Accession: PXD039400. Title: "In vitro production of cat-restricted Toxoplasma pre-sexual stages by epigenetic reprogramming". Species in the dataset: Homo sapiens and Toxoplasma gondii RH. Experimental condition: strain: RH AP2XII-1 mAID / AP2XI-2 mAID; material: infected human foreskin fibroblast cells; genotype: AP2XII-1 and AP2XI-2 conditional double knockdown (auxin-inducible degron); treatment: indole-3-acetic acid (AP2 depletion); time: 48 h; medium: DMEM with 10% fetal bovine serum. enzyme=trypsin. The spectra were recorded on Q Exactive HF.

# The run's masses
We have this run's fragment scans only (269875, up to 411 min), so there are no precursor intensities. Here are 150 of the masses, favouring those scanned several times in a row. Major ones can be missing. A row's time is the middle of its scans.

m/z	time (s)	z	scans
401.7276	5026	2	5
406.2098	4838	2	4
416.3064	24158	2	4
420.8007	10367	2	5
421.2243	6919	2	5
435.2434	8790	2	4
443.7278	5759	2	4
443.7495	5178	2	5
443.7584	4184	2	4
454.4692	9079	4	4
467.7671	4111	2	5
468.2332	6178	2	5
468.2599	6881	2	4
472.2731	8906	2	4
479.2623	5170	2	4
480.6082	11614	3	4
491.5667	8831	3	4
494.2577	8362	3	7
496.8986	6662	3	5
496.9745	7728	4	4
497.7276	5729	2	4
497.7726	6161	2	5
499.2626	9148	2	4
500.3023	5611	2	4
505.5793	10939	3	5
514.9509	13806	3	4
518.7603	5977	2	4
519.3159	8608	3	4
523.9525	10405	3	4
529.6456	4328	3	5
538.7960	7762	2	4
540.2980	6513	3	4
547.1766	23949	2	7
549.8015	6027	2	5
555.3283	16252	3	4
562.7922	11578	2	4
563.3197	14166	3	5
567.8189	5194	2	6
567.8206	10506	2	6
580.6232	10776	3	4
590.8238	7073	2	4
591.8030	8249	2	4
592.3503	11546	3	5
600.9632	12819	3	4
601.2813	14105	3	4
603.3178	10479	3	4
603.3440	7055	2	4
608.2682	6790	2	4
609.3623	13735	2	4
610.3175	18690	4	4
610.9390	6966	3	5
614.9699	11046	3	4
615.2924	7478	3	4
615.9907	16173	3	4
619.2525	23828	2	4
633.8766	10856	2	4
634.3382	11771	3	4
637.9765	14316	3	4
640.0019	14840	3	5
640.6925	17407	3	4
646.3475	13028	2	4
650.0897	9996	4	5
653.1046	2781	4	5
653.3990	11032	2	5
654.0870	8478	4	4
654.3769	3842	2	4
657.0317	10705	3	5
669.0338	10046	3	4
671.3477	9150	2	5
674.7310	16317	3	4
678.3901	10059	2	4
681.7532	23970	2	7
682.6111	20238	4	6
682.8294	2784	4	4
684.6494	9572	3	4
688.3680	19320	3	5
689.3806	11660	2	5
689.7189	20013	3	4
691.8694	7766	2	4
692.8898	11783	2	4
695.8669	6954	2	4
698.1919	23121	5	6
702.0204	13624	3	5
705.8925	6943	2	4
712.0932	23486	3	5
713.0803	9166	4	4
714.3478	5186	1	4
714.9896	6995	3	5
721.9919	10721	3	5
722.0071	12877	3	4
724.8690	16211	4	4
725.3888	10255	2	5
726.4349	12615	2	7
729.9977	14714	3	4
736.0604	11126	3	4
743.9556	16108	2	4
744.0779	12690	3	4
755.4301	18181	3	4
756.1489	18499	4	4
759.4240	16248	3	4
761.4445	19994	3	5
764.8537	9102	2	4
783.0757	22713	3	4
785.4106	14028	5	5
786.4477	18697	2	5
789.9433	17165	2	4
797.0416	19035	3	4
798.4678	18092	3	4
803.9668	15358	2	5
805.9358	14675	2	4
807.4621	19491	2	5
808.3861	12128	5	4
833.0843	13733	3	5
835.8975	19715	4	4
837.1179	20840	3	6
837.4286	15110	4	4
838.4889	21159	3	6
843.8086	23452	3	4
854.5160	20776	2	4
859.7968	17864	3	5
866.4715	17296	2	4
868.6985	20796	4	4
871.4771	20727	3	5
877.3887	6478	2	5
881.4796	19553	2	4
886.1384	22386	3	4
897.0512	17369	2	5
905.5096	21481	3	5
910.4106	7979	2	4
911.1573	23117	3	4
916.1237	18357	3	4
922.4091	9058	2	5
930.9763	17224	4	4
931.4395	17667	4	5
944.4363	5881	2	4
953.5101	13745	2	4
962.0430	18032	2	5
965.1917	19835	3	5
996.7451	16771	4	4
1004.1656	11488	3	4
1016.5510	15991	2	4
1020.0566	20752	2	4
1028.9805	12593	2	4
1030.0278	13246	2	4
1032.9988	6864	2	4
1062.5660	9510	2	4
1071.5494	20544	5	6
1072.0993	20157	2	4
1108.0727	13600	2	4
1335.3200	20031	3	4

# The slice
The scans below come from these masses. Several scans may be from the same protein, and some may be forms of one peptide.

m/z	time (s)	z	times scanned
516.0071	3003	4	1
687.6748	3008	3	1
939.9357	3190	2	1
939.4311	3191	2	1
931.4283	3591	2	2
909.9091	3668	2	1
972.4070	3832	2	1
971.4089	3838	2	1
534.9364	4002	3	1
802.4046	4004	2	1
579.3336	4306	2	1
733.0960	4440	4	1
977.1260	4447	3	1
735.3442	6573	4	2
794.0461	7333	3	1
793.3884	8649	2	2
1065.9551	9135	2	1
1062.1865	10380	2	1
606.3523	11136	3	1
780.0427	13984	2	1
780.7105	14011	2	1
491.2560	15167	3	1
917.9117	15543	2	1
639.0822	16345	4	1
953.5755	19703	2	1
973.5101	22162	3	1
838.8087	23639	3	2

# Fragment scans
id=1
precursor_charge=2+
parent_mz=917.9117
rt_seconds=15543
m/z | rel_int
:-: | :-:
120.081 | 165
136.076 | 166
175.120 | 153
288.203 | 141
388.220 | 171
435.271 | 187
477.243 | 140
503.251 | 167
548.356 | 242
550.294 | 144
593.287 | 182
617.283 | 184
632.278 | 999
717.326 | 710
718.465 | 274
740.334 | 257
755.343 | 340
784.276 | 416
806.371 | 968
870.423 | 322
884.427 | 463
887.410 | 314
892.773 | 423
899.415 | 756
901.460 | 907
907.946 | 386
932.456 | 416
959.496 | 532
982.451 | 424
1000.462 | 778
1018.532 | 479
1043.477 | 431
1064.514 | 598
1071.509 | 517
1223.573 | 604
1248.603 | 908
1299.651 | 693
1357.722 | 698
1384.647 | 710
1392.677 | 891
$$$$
Ions assigned: no assignments
Best candidate: not identified

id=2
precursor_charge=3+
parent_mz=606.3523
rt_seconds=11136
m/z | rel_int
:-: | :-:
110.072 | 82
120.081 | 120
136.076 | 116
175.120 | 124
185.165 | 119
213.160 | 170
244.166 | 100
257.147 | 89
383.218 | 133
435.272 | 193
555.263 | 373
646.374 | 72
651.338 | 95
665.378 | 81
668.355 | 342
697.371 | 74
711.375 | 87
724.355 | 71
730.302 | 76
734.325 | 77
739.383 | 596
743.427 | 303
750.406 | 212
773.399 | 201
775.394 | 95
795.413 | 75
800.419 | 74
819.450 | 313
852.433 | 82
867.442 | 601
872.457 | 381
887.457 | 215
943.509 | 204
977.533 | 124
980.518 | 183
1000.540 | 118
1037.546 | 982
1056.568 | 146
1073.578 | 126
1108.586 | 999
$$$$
Ions assigned: y11 (1108.59), y10 (1037.55), y8 (867.44), y7 (739.38), y5 (555.26), y6 (668.36), y9 (980.52), b2 (213.16), y3 (383.22), y1 (175.12), a2 (185.17), Imm-H (110.07)
Best candidate: VLVIGAGVAGLQAIGDAHR
Probability correct: 0.99

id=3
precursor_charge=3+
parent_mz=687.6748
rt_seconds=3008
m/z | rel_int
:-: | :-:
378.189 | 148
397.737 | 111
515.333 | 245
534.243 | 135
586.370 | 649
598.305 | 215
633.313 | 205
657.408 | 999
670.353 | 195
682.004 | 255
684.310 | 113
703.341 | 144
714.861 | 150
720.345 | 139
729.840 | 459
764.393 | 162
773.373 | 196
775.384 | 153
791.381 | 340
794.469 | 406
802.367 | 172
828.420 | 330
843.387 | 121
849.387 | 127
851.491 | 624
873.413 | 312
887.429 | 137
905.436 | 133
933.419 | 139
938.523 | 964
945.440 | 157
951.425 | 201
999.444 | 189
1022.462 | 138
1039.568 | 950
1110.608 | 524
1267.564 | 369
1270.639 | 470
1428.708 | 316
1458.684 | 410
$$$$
Ions assigned: y7 (657.41), y10 (938.52), y11 (1039.57), y6 (586.37), y9 (851.49), y12 (1110.61), y13 (1270.64), y8 (794.47), b14 (1267.56), b9 (791.38), y18^2 (828.42), y15 (1428.71), precursor-NH3^3 (682.00), y5 (515.33), y19^3 (598.31), b7 (633.31), b10 (951.43), b9-H2O (773.37), b18^2 (802.37), y16^2 (764.39), y15^2 (714.86), b8 (720.35), b11 (1022.46), b6 (534.24), b19-NH3^2 (843.39), y8^2 (397.74)
Best candidate: GPNHGAVSAC[Carbamidomethyl]ATSGHAAGVALR
Probability correct: 0.99

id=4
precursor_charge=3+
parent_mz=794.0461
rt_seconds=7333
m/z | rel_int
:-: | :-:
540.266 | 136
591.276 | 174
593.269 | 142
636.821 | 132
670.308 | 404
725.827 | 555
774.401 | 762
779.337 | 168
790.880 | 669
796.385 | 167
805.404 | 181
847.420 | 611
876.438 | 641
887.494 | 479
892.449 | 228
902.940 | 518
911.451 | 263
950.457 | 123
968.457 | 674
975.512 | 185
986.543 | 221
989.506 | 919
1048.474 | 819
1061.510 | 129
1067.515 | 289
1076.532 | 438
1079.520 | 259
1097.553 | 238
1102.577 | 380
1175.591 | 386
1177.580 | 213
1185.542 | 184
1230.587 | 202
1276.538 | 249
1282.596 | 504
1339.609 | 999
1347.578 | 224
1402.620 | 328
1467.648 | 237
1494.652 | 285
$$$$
Ions assigned: y12 (1339.61), y9 (1048.47), y14^2 (790.88), y7 (876.44), y15^2 (847.42), y13-NH3^2 (725.83), y16-NH3^2 (902.94), y11 (1282.60), y12^2 (670.31), y16^2 (911.45), y13 (1467.65), b12-H2O (1177.58), y10 (1185.54), y10^2 (593.27)
Best candidate: DADGSLQILQGPHGDEEVIAC[Carbamidomethyl]R
Probability correct: 0.90

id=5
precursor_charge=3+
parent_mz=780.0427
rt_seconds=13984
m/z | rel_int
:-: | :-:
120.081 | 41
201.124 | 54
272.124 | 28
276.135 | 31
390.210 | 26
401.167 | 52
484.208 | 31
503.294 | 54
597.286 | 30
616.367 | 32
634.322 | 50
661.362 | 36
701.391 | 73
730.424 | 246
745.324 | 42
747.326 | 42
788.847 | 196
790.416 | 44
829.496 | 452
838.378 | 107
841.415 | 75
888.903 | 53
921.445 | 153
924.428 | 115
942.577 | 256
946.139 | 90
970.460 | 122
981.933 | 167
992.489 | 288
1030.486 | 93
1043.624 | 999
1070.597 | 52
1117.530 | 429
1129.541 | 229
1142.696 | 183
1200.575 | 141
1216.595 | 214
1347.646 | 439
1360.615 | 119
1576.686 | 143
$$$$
Ions assigned: y11 (1347.65), y9 (1117.53), y10 (1216.60), y8 (970.46), y7 (841.42), Imm-F (120.08), b3 (276.14)
Best candidate: AGFVMGEGAGIMVFETEEHAVR as its M+1 isotope
Probability correct: 0.90

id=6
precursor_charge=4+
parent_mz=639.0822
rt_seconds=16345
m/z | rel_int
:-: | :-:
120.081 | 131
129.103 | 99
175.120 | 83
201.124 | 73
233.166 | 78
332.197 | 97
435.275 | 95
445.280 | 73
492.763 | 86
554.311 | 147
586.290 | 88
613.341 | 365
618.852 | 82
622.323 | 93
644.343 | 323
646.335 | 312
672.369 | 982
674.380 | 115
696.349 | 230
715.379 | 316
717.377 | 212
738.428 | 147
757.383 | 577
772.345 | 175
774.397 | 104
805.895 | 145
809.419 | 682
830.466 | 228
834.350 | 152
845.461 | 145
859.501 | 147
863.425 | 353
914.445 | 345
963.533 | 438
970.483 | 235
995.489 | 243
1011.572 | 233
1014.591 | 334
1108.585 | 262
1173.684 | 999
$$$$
Ions assigned: y6 (672.37), y7 (809.42), y15^2 (863.43), y10 (1108.59), y9 (995.49), y17^2 (970.48), y14^2 (805.90), y1 (175.12)
Best candidate: ASLQTLLTDMQDKLDAHPIEASR
Probability correct: 0.90

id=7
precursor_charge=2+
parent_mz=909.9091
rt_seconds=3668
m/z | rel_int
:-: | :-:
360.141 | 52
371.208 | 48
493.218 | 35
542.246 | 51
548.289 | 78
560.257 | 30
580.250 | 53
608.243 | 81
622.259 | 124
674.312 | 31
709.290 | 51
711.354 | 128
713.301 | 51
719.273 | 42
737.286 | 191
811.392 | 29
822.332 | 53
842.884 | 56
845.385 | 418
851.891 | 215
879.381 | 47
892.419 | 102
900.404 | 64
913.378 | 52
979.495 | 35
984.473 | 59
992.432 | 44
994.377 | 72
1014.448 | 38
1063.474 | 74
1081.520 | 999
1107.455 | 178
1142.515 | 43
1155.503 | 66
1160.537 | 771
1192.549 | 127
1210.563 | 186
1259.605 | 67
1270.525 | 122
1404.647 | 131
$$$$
Ions assigned: y8 (1081.52), y14^2 (851.89), b7 (737.29), y9 (1210.56), b10 (1107.46), y11 (1404.65), y5 (711.35), y9-H2O (1192.55), internal-PNSGHE (622.26), b11 (1270.53), b6 (608.24), y4 (548.29), b9 (994.38), precursor-H2O^2 (900.40), y7 (984.47), y14-H2O^2 (842.88), a6 (580.25), internal-PC[Carbamidomethyl]IYC[Carbamidomethyl]Q (822.33), b7-H2O^2 (360.14), a7 (709.29), b7-H2O (719.27), internal-PNSGH (493.22), y10^2 (674.31)
Best candidate: DPNSGHEPC[Carbamidomethyl]IYC[Carbamidomethyl]QLK as its M+1 isotope
Probability correct: 0.99

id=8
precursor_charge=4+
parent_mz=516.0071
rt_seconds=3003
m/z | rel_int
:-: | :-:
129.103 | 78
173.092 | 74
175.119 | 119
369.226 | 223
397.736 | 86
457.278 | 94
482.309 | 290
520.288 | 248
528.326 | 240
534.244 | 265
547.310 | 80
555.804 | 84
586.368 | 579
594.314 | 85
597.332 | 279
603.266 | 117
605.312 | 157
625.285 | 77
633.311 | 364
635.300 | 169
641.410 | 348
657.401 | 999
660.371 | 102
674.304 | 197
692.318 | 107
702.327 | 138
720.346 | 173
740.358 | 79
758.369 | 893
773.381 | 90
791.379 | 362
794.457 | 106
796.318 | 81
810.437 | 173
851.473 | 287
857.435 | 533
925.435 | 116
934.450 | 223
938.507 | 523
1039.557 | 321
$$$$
Same neutral mass as scan 3, in a different charge state and at about the same time. Recurring here: scan 3's b9, y6, y7, y8, y8^2, y9, y10 and y11.
Ions assigned: y7 (657.40), y6 (586.37), y10 (938.51), b7 (633.31), b9 (791.38), y11 (1039.56), y9 (851.47), b6 (534.24), y11^2 (520.29), b8 (720.35), a7 (605.31), b8-H2O (702.33), y1 (175.12), y8 (794.46), b9-H2O (773.38), y8^2 (397.74), y12^2 (555.80), internal-AT (173.09)
Best candidate: GPNHGAVSAC[Carbamidomethyl]ATSGHAAGVALR
Probability correct: 0.99

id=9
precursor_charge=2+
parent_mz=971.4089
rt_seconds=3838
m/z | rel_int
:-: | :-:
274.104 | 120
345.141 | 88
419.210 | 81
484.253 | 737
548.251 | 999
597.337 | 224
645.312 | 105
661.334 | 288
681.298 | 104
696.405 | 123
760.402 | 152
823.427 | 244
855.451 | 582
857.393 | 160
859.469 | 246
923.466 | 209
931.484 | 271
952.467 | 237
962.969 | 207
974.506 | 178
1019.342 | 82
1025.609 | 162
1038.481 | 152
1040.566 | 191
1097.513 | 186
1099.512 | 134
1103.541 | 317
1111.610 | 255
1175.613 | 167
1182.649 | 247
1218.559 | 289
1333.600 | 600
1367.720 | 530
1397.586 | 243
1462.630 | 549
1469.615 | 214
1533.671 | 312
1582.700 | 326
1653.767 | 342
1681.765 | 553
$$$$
Ions assigned: y4 (548.25), y4-CH4SO (484.25), y12-CH4SO (1462.63), y9-CH4SO (1103.54), y13-CH4SO (1533.67), y10-CH4SO (1218.56), y5 (661.33), y7-CH4SO (859.47), y11 (1397.59), y5-CH4SO (597.34), y7 (923.47), y6 (760.40), y6-CH4SO (696.41), b3 (274.10), b4 (345.14), b10 (1019.34)
Best candidate: SDAAAEDDEDYVIPEM[Oxidation]R
Probability correct: 0.99

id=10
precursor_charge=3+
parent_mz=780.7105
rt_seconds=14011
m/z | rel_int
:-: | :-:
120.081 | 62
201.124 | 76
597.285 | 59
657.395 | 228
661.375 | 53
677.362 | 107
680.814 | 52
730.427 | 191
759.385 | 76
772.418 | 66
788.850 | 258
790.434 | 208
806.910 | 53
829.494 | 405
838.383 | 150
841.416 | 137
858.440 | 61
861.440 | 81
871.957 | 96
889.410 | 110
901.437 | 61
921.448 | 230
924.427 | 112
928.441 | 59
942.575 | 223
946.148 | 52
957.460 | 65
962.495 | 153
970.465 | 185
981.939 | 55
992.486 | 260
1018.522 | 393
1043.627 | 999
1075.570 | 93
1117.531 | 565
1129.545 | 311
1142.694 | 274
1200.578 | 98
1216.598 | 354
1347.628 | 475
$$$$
Ions assigned: y9 (1117.53), y11 (1347.63), y10 (1216.60), y8 (970.47), y7 (841.42), y13^2 (759.39), Imm-F (120.08), y18^2 (981.94)
Best candidate: AGFVMGEGAGIMVFETEEHAVR as its M+3 isotope
Probability correct: 0.90

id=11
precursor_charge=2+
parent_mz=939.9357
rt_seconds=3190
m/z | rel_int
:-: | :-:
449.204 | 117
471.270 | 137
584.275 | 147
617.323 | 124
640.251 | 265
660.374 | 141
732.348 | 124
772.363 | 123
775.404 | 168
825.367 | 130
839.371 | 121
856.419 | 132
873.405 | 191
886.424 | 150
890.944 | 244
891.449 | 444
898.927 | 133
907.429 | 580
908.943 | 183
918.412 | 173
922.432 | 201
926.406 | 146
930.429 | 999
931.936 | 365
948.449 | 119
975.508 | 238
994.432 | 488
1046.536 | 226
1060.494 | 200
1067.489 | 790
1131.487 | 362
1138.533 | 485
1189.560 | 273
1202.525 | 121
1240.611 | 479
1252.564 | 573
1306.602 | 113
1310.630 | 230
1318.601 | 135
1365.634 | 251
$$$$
Ions assigned: precursor-H2O^2 (930.43), y10-CH4SO (1067.49), precursor-CH4SO^2 (907.43), y12-CH4SO (1252.56), y9 (994.43), y11-CH4SO (1138.53), y10 (1131.49), y16-NH3^2 (873.41), y15^2 (825.37), y7-CH4SO (772.36), y11 (1202.53), b4 (449.20)
Best candidate: DIGYINAHGTSTPM[Oxidation]NDR as its M+1 isotope
Probability correct: 0.80
Runners-up: other (prob. 0.20)

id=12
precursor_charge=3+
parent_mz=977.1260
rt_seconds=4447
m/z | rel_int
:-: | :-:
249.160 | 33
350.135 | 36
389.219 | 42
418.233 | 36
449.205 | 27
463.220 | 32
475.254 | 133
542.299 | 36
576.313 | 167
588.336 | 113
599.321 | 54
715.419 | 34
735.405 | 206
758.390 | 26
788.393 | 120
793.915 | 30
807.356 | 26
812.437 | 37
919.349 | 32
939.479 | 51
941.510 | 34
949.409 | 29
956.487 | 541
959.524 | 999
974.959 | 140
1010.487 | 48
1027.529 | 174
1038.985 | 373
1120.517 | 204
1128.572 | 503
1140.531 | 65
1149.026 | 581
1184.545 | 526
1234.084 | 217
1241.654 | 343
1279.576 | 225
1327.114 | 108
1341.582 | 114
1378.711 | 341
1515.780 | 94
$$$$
Ions assigned: y23^2 (1149.03), y10 (956.49), y24^2 (1184.55), y12 (1128.57), y21^2 (1038.99), y13 (1241.65), y14 (1378.71), y25^2 (1234.08), y22^2 (1120.52), y11 (1027.53), y6 (576.31), y19^2 (974.96), y8 (788.39), y27^2 (1327.11), y15 (1515.78), internal-YGE (350.14), a2 (249.16), b4 (463.22), y16^2 (793.92), internal-YGEV (449.21), y15^2 (758.39)
Best candidate: IYGEVAGYGASC[Carbamidomethyl]DAHHITAPAPDGSGLSR
Probability correct: 0.99

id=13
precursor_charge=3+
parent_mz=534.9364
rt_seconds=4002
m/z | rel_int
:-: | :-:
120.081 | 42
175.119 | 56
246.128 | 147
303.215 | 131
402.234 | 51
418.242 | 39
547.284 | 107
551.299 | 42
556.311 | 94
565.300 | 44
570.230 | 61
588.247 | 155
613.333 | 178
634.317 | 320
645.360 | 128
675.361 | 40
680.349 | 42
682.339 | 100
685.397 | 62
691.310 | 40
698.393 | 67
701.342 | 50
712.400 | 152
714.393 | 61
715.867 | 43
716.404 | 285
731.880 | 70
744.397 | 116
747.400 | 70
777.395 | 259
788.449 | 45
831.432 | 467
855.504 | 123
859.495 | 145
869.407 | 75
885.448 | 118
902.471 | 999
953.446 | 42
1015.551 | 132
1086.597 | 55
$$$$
Ions assigned: y8 (902.47), y7 (831.43), y6 (716.40), b5 (588.25), a2 (246.13), y9 (1015.55), y2 (303.22), y5 (645.36), y8-NH3 (885.45), y6-H2O (698.39), b5-H2O (570.23), y1 (175.12), y10 (1086.60), y3 (418.24)
Best candidate: C[Carbamidomethyl]LENAIADANIDKR
Probability correct: 0.99

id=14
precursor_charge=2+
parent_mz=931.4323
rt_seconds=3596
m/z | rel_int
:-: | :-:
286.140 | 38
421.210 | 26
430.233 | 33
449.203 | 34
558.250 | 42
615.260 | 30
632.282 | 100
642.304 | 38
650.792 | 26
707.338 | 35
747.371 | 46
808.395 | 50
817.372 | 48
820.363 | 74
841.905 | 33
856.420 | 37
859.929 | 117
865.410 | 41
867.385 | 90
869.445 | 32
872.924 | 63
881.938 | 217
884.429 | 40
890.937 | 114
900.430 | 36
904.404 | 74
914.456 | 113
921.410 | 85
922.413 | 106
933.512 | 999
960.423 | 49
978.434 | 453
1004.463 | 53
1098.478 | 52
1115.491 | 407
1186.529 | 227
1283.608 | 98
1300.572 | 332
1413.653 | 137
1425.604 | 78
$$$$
Ions assigned: y9 (978.43), y10 (1115.49), y12 (1300.57), y11 (1186.53), y13 (1413.65), y5 (632.28), y8 (921.41), y7 (820.36), y9-H2O (960.42), y15^2 (817.37), b7 (747.37), y10^2 (558.25), y16-NH3^2 (865.41), b8 (884.43), b3 (286.14), y13^2 (707.34), b4 (449.20), y5-NH3 (615.26), a4 (421.21), y12^2 (650.79)
Best candidate: DIGYINAHGTSTPMNDR
Probability correct: 0.99

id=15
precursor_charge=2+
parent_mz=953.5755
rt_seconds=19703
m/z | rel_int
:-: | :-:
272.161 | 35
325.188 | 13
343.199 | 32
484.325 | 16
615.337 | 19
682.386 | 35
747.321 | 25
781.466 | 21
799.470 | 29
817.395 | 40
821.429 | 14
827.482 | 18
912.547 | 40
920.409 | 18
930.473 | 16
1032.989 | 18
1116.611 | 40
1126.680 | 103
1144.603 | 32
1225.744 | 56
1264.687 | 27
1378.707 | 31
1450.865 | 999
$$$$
Ions assigned: y13 (1450.87), y10 (1126.68), y11 (1225.74), y8 (912.55), b3 (272.16), b4 (343.20), y7 (799.47), y7-H2O (781.47), y4 (484.33), b4-H2O (325.19)
Best candidate: SALAIPQVTLISLDVLPR
Probability correct: 0.90

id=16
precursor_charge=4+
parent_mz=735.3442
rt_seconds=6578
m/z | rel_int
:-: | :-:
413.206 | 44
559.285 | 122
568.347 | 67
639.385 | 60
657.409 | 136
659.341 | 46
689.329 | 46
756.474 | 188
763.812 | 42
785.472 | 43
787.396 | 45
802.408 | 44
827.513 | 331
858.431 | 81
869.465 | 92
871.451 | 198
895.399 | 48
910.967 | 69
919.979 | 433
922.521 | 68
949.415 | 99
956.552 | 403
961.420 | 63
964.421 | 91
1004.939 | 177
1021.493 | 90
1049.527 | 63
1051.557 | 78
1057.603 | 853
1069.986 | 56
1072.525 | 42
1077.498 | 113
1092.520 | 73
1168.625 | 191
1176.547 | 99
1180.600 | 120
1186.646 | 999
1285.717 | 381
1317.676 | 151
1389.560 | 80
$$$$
Ions assigned: y18-NH3^2 (1004.94), y9 (1077.50), y17^2 (949.42), y10 (1176.55), y8 (964.42), y19^2 (1069.99)
Best candidate: DADGSLQILQGPHGDEEVIAC[Carbamidomethyl]REDDAK
Probability correct: 0.60
Runners-up: other (prob. 0.40)

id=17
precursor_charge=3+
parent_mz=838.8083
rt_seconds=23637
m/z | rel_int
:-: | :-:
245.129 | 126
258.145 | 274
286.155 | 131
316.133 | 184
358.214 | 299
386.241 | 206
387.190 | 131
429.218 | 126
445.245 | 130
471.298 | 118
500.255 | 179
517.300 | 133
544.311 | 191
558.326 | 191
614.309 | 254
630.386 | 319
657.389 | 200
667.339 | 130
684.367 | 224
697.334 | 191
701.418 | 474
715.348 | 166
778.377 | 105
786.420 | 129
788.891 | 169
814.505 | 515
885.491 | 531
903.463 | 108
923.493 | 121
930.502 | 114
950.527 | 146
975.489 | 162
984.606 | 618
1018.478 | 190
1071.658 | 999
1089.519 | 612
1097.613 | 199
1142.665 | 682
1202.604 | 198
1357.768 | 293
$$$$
Ions assigned: y11 (1071.66), y12 (1142.67), y10 (984.61), y8 (814.51), y7 (701.42), y6 (630.39), internal-PFL (358.21), y14 (1357.77), y3-NH3 (258.15), b6 (657.39), b5 (544.31), internal-PAM[Oxidation] (316.13), internal-PAM[Oxidation]IA (500.26), y5 (517.30), internal-SPFL (445.25), internal-IPAM[Oxidation] (429.22), internal-PF (245.13), internal-PFLI (471.30)
Best candidate: VSPFLIPAM[Oxidation]IANTASGILAIELGAK as its M+1 isotope
Probability correct: 0.90

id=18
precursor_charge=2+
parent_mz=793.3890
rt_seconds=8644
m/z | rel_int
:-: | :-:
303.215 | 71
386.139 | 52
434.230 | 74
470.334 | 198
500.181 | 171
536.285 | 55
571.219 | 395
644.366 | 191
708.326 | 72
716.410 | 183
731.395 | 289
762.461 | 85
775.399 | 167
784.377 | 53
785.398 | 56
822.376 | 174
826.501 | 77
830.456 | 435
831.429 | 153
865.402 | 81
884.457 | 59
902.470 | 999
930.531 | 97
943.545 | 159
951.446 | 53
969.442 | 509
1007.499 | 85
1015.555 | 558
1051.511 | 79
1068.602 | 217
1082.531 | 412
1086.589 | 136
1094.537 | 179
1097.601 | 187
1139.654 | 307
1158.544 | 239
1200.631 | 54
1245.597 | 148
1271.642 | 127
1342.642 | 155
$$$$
Against scan 13, the neutral mass is about 17.02 Da lighter. Shared peaks include scan 13's y2, y6, y7, y8, y9 and y10. Shifted by that mass: scan 13's b5 to 571.22.
Ions assigned: y8 (902.47), y9 (1015.56), b5 (571.22), y6 (716.41), b4 (500.18), y7 (831.43), y10 (1086.59), y2 (303.22), y8-H2O (884.46), y11 (1200.63), precursor-H2O^2 (784.38), b3 (386.14)
Best candidate: C[Pyro-carbamidomethyl]LENAIADANIDKR
Probability correct: 0.70
Runners-up: other (prob. 0.30)

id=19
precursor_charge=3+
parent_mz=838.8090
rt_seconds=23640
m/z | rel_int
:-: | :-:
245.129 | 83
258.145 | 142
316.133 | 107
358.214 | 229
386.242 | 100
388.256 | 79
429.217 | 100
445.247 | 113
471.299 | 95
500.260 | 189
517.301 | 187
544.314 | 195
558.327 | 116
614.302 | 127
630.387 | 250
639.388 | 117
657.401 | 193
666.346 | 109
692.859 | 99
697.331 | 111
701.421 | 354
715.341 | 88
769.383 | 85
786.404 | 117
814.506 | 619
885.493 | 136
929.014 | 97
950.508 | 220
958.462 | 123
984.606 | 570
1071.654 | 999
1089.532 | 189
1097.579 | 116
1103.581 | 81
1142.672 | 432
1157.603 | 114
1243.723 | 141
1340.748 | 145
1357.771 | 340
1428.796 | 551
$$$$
Ions assigned: y11 (1071.65), y8 (814.51), y10 (984.61), y15 (1428.80), y12 (1142.67), y7 (701.42), y14 (1357.77), y6 (630.39), internal-PFL (358.21), b5 (544.31), b6 (657.40), y5 (517.30), y14-NH3 (1340.75), y3-NH3 (258.15), y13 (1243.72), internal-PAM[Oxidation]IAN (614.30), b6-H2O (639.39), internal-SPFL (445.25), internal-PAM[Oxidation] (316.13), internal-IPAM[Oxidation] (429.22), y19^2 (929.01), internal-PFLI (471.30), internal-PF (245.13), y4 (388.26)
Best candidate: VSPFLIPAM[Oxidation]IANTASGILAIELGAK as its M+1 isotope
Probability correct: 0.95

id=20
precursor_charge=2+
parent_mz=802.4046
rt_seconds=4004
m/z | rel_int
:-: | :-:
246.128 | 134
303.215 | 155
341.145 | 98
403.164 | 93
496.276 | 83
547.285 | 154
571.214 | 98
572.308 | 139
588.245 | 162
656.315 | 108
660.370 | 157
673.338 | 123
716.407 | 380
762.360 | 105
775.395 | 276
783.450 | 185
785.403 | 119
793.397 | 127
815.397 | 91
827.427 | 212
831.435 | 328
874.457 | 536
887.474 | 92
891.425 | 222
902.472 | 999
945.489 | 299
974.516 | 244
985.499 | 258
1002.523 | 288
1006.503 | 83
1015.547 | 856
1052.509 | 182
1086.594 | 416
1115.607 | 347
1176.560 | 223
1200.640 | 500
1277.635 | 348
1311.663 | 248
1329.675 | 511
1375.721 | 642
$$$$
Ions assigned: y8 (902.47), y9 (1015.55), y12 (1329.68), y11 (1200.64), y10 (1086.59), y6 (716.41), y7 (831.44), y12-H2O (1311.66), b5 (588.25), y2 (303.22), a2 (246.13), b5-NH3 (571.21), b3 (403.16)
Best candidate: C[Carbamidomethyl]LENAIADANIDKR as its M+1 isotope
Probability correct: 0.99

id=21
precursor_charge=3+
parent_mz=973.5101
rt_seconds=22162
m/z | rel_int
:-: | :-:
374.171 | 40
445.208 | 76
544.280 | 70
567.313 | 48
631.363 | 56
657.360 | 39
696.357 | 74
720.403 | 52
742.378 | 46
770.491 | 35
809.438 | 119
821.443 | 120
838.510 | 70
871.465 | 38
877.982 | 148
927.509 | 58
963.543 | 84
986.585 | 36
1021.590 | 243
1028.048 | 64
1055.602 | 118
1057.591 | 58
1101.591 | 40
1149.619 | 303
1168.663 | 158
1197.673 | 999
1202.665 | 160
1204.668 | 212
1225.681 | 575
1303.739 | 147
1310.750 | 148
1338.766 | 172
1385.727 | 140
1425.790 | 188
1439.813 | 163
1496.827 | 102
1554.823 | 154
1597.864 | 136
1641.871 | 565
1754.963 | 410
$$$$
Ions assigned: y12 (1225.68), y16 (1641.87), y17 (1754.96), y22^2 (1149.62), y10 (1021.59), y13 (1338.77), y14 (1439.81), y11 (1168.66), y15 (1554.82), y17^2 (877.98), y16^2 (821.44), internal-PFEA (445.21), internal-PFEAV (544.28), y18^2 (927.51), y14^2 (720.40), internal-PFE (374.17), internal-PFEAVL (657.36), y7 (770.49)
Best candidate: AYTSPTPFEAVLSDTLGFGGHNAALLLR
Probability correct: 0.90
Likely also present: AFMTADLPNELIELLEK (2+, m/z 974.01): y5 (631.36), y8 (986.59), y10 (1197.67), y11 (1310.75), y12 (1425.79), y13 (1496.83), y14 (1597.86)

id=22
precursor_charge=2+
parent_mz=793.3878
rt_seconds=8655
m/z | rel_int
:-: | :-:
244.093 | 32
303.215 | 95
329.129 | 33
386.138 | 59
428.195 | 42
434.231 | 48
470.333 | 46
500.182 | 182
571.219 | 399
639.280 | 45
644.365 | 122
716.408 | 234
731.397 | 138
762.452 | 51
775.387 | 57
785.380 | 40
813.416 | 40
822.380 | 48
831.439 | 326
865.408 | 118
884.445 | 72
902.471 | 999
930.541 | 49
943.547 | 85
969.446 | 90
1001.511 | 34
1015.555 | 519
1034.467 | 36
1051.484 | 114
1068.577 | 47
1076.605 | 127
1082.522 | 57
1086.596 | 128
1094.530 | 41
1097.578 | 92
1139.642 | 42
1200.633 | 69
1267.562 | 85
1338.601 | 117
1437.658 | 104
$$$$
Against scan 13, the neutral mass is about 17.03 Da lighter. Shared peaks include scan 13's y2, y6, y7, y8, y9 and y10. Moved by the same mass: that scan's b5 to 571.22.
Ions assigned: y8 (902.47), y9 (1015.56), b5 (571.22), y7 (831.44), y6 (716.41), b4 (500.18), y10 (1086.60), y2 (303.22), y11 (1200.63), b3 (386.14), y10-H2O (1068.58), y7-H2O (813.42), internal-EN (244.09)
Best candidate: C[Pyro-carbamidomethyl]LENAIADANIDKR
Probability correct: 0.70
Runners-up: other (prob. 0.30)

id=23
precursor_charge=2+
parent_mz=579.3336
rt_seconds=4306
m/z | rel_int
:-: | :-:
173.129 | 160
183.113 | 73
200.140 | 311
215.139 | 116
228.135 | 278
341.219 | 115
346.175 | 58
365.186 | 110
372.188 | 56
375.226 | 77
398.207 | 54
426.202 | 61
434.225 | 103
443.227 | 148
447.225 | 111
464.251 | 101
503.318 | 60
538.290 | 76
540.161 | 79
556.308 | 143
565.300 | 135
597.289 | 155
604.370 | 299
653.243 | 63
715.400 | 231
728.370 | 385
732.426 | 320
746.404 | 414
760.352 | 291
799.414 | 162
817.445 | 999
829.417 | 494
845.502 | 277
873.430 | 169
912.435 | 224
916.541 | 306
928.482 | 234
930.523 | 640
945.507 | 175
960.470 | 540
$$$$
Ions assigned: y8 (817.45), y9 (930.52), y7 (746.40), a2 (200.14), b2 (228.14), b3 (341.22), y3 (375.23), internal-GTNV (372.19)
Best candidate: NLIAGTNVIDK
Probability correct: 0.90
Likely also present: LNVTYTVMSK (2+, m/z 578.31): y3 (365.19), y5 (565.30), y6 (728.37), y7 (829.42), y8 (928.48)

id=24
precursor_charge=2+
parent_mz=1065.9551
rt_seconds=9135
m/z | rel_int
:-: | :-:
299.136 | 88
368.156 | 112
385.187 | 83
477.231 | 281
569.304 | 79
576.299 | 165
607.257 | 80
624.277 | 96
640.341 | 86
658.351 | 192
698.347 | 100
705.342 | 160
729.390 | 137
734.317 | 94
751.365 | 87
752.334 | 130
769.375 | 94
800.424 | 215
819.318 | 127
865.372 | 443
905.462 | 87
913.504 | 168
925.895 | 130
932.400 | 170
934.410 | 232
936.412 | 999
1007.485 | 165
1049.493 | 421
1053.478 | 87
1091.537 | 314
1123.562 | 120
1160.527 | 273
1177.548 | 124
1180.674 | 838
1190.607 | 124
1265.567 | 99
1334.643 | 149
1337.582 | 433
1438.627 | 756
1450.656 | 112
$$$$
Ions assigned: y8 (936.41), y12 (1438.63), y7 (865.37), y11 (1337.58), y9 (1049.49), y4 (477.23), y10-NH3 (1160.53), y16^2 (934.41), y5 (576.30), y6 (705.34), y16-NH3^2 (925.90), y10 (1177.55), internal-PSN (299.14)
Best candidate: FDPSNMTC[Carbamidomethyl]QIAC[Carbamidomethyl]EVSNEK as its M+1 isotope
Probability correct: 0.99

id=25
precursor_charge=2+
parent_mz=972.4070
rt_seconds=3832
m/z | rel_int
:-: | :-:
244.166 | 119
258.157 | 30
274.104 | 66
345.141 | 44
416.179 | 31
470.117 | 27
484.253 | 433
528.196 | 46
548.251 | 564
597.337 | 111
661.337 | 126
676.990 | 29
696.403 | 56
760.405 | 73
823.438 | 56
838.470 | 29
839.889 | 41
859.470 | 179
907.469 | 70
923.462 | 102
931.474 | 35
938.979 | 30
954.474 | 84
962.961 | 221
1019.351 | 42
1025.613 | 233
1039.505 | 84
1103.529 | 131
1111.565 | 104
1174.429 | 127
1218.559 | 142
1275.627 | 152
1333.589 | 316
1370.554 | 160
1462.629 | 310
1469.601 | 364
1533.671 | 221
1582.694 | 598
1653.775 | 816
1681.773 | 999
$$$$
Ions assigned: y4 (548.25), y4-CH4SO (484.25), y11-CH4SO (1333.59), y12-CH4SO (1462.63), y13-CH4SO (1533.67), y7-CH4SO (859.47), y10-CH4SO (1218.56), y5 (661.34), y5-CH4SO (597.34), y7 (923.46), y6 (760.41), b3 (274.10), y6-CH4SO (696.40), b4 (345.14), b10 (1019.35), b5 (416.18), y2-CH4SO (258.16)
Best candidate: SDAAAEDDEDYVIPEM[Oxidation]R as its M+2 isotope
Probability correct: 0.90

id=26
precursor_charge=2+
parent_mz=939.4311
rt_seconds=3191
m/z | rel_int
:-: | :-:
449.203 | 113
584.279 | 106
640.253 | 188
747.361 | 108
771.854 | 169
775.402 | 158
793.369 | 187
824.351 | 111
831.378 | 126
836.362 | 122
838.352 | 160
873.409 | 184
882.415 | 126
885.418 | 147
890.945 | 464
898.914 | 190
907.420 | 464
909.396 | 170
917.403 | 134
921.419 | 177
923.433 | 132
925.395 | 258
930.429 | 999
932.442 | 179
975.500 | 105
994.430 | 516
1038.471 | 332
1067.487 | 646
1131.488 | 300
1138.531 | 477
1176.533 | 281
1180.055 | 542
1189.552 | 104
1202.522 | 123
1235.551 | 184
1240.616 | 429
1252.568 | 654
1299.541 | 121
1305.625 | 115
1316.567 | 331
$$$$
Against scan 14, the neutral mass is about 16.00 Da heavier. Shared peaks include that scan's b4 and b7. Moved by the same mass: scan 14's y7 to 836.36, y9 to 994.43, y10 to 1131.49, y11 to 1202.52, y12 to 1316.57.
Ions assigned: precursor-H2O^2 (930.43), y12-CH4SO (1252.57), y10-CH4SO (1067.49), y9 (994.43), y11-CH4SO (1138.53), y12 (1316.57), y10 (1131.49), y16-NH3^2 (873.41), b9-H2O (923.43), y11 (1202.52), y7 (836.36), y12-NH3 (1299.54), b4 (449.20), b7 (747.36), y5-CH4SO (584.28)
Best candidate: DIGYINAHGTSTPM[Oxidation]NDR
Probability correct: 0.90

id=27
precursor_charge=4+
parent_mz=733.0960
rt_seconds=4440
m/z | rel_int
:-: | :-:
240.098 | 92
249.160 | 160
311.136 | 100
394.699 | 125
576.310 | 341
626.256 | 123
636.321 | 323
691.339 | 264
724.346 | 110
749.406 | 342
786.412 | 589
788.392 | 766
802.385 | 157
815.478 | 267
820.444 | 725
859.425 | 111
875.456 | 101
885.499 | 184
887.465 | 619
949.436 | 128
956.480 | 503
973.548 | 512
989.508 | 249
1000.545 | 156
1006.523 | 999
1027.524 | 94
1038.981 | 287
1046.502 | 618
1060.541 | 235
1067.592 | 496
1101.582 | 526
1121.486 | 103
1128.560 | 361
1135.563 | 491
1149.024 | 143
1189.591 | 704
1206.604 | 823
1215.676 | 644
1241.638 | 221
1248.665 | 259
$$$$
The same neutral mass as scan 12, at another charge and at about the same time. The peaks in common include scan 12's y6, y8, y10, y11, y12, y21^2 and y23^2.
Ions assigned: y8 (788.39), y10 (956.48), y12 (1128.56), y6 (576.31), y21^2 (1038.98), y7 (691.34), a2 (249.16), y23^2 (1149.02), y8^2 (394.70), y9 (859.43), y11 (1027.52)
Best candidate: IYGEVAGYGASC[Carbamidomethyl]DAHHITAPAPDGSGLSR
Probability correct: 0.90

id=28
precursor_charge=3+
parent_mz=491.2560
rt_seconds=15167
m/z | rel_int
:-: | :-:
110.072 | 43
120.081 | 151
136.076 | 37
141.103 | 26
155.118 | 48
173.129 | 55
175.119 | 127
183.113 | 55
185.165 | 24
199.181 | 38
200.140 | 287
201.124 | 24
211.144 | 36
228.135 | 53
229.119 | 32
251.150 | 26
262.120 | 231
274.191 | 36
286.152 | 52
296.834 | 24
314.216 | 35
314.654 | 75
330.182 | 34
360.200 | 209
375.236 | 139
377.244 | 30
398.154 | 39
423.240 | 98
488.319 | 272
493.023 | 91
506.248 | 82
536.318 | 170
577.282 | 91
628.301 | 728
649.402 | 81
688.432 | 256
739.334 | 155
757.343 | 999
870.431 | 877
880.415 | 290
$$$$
Ions assigned: y7 (757.34), y8 (870.43), y6 (628.30), a2 (200.14), internal-FN (262.12), y4 (360.20), y7-H2O (739.33), Imm-F (120.08), y1 (175.12), y6^2 (314.65), b2 (228.14), y3-NH3 (286.15), Imm-H (110.07)
Best candidate: NIFNLLEHMGAGR
Probability correct: 0.99
Likely also present: LATHLLMSLLISR (3+, m/z 489.96): y3 (375.24), y4 (488.32), b5 (536.32), b6 (649.40)

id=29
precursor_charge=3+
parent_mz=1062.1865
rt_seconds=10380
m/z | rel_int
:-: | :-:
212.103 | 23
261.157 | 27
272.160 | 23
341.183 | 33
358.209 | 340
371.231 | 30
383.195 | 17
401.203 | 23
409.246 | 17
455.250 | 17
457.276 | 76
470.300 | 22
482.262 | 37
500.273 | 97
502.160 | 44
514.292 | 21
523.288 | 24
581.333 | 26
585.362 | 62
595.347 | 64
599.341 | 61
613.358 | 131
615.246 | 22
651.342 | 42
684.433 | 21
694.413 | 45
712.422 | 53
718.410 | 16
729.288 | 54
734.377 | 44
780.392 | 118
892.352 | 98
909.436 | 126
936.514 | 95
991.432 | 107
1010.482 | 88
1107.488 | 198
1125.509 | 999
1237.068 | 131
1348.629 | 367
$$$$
Ions assigned: y11 (1348.63), y3 (358.21), y21^2 (1237.07), b6 (613.36), b5 (500.27), y4 (457.28), b6-H2O (595.35), a6 (585.36), internal-PEC[Carbamidomethyl]DLN (729.29), b7 (712.42), b7-H2O (694.41), y6 (734.38), internal-DPEC[Carbamidomethyl] (502.16), b5-H2O (482.26), y3-NH3 (341.18), internal-TGIV (371.23), y2 (261.16), internal-PPTIN (523.29), internal-TGI (272.16), internal-LETG (401.20), internal-PEC[Carbamidomethyl]DL (615.25), a7 (684.43), internal-PPTI (409.25)
Best candidate: VLETGIVPPTINQEETDPEC[Carbamidomethyl]DLNYVPNK
Probability correct: 0.90

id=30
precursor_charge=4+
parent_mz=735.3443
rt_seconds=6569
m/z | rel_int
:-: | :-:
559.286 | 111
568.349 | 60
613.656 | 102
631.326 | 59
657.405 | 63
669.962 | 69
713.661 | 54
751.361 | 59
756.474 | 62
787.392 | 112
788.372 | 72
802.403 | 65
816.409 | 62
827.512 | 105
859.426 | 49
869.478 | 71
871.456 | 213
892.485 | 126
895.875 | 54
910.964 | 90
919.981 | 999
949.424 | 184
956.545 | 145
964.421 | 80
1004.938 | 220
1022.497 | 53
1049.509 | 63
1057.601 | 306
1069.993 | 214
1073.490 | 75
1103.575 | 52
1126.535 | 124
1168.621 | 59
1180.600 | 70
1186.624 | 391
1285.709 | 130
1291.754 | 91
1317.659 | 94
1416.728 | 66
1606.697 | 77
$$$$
Relative to scan 4, this peptide measures about 558.23 Da heavier. Shifted by that mass, divided by the ion's charge: that scan's y9 to 1606.70 (y14 here), y12^2 to 949.42 (y17^2 here), y14^2 to 1069.99 (y19^2 here), y15^2 to 1126.54 (y20^2 here).
Ions assigned: y18-NH3^2 (1004.94), y19^2 (1069.99), y17^2 (949.42), y20^2 (1126.54), y8 (964.42), y14 (1606.70), y20^3 (751.36), y19^3 (713.66)
Best candidate: DADGSLQILQGPHGDEEVIAC[Carbamidomethyl]REDDAK
Probability correct: 0.60
Runners-up: other (prob. 0.40)

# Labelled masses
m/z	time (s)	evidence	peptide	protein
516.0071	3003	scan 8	GPNHGAVSAC[Carbamidomethyl]ATSGHAAGVALR	Nodulation protein E (A0A0F7UNF6)
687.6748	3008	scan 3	GPNHGAVSAC[Carbamidomethyl]ATSGHAAGVALR	Nodulation protein E (A0A0F7UNF6)
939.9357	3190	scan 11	DIGYINAHGTSTPM[Oxidation]NDR as its M+1 isotope (uncertain)	Nodulation protein E (A0A0F7UNF6), if the peptide is right
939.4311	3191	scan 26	DIGYINAHGTSTPM[Oxidation]NDR	Nodulation protein E (A0A0F7UNF6)
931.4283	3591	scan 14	DIGYINAHGTSTPMNDR	Nodulation protein E (A0A0F7UNF6)
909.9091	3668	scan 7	DPNSGHEPC[Carbamidomethyl]IYC[Carbamidomethyl]QLK as its M+1 isotope	Chloride channel, nucleotide-sensitive, 1A,putative (A0A125YNK8)
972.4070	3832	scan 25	SDAAAEDDEDYVIPEM[Oxidation]R as its M+2 isotope	Chloride channel, nucleotide-sensitive, 1A,putative (A0A125YNK8)
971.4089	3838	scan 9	SDAAAEDDEDYVIPEM[Oxidation]R	Chloride channel, nucleotide-sensitive, 1A,putative (A0A125YNK8)
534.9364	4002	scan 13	C[Carbamidomethyl]LENAIADANIDKR	Nodulation protein E (A0A0F7UNF6)
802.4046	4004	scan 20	C[Carbamidomethyl]LENAIADANIDKR as its M+1 isotope	Nodulation protein E (A0A0F7UNF6)
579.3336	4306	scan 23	NLIAGTNVIDK	Nodulation protein E (A0A0F7UNF6)
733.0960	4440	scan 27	IYGEVAGYGASC[Carbamidomethyl]DAHHITAPAPDGSGLSR	Nodulation protein E (A0A0F7UNF6)
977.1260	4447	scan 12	IYGEVAGYGASC[Carbamidomethyl]DAHHITAPAPDGSGLSR	Nodulation protein E (A0A0F7UNF6)
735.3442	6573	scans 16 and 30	DADGSLQILQGPHGDEEVIAC[Carbamidomethyl]REDDAK (uncertain)	Chloride channel, nucleotide-sensitive, 1A,putative (A0A125YNK8), if the peptide is right
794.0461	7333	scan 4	DADGSLQILQGPHGDEEVIAC[Carbamidomethyl]R	Chloride channel, nucleotide-sensitive, 1A,putative (A0A125YNK8)
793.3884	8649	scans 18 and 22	C[Pyro-carbamidomethyl]LENAIADANIDKR (uncertain)	Nodulation protein E (A0A0F7UNF6), if the peptide is right
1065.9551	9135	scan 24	FDPSNMTC[Carbamidomethyl]QIAC[Carbamidomethyl]EVSNEK as its M+1 isotope	Nodulation protein E (A0A0F7UNF6)
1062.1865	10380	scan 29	VLETGIVPPTINQEETDPEC[Carbamidomethyl]DLNYVPNK	Nodulation protein E (A0A0F7UNF6)
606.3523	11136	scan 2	VLVIGAGVAGLQAIGDAHR	NAD(P) transhydrogenase, mitochondrial (A0A7J6KCL6)
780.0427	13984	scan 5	AGFVMGEGAGIMVFETEEHAVR as its M+1 isotope	Nodulation protein E (A0A0F7UNF6)
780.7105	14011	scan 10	AGFVMGEGAGIMVFETEEHAVR as its M+3 isotope	Nodulation protein E (A0A0F7UNF6)
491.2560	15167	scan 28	NIFNLLEHMGAGR	NAD(P) transhydrogenase, mitochondrial (A0A7J6KCL6)
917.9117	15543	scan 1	unknown	-
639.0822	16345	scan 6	ASLQTLLTDMQDKLDAHPIEASR	NAD(P) transhydrogenase, mitochondrial (A0A7J6KCL6)
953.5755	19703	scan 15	SALAIPQVTLISLDVLPR	NAD(P) transhydrogenase, mitochondrial (A0A7J6KCL6)
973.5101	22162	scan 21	AYTSPTPFEAVLSDTLGFGGHNAALLLR	Nodulation protein E (A0A0F7UNF6)
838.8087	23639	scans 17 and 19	VSPFLIPAM[Oxidation]IANTASGILAIELGAK as its M+1 isotope	Nodulation protein E (A0A0F7UNF6)

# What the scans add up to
- Scans 2, 6, 15 and 28: 4 peptides of NAD(P) transhydrogenase, mitochondrial (TGRH88_009800, A0A7J6KCL6, Toxoplasma gondii). These scans cover residues 517-539, 779-796, 844-862 and 1010-1022 of its 1244 residues.
- Scans 3, 5, 8, 10, 12, 13, 14, 17, 19, 20, 21, 23, 24, 26, 27 and 29: 10 peptides of Nodulation protein E (BN1205_014190, A0A0F7UNF6, Toxoplasma gondii). These scans cover residues 151-161, 165-182, 259-305, 358-379, 385-444 and 489-544 of its 551 residues. Scans 11, 18 and 22 may belong here too.
- Scans 4, 7, 9 and 25: 3 peptides of Chloride channel, nucleotide-sensitive, 1A,putative (BN1205_087280, A0A125YNK8, Toxoplasma gondii). These scans cover residues 10-31 and 89-120 of its 206 residues. Scans 16 and 30 may belong here too.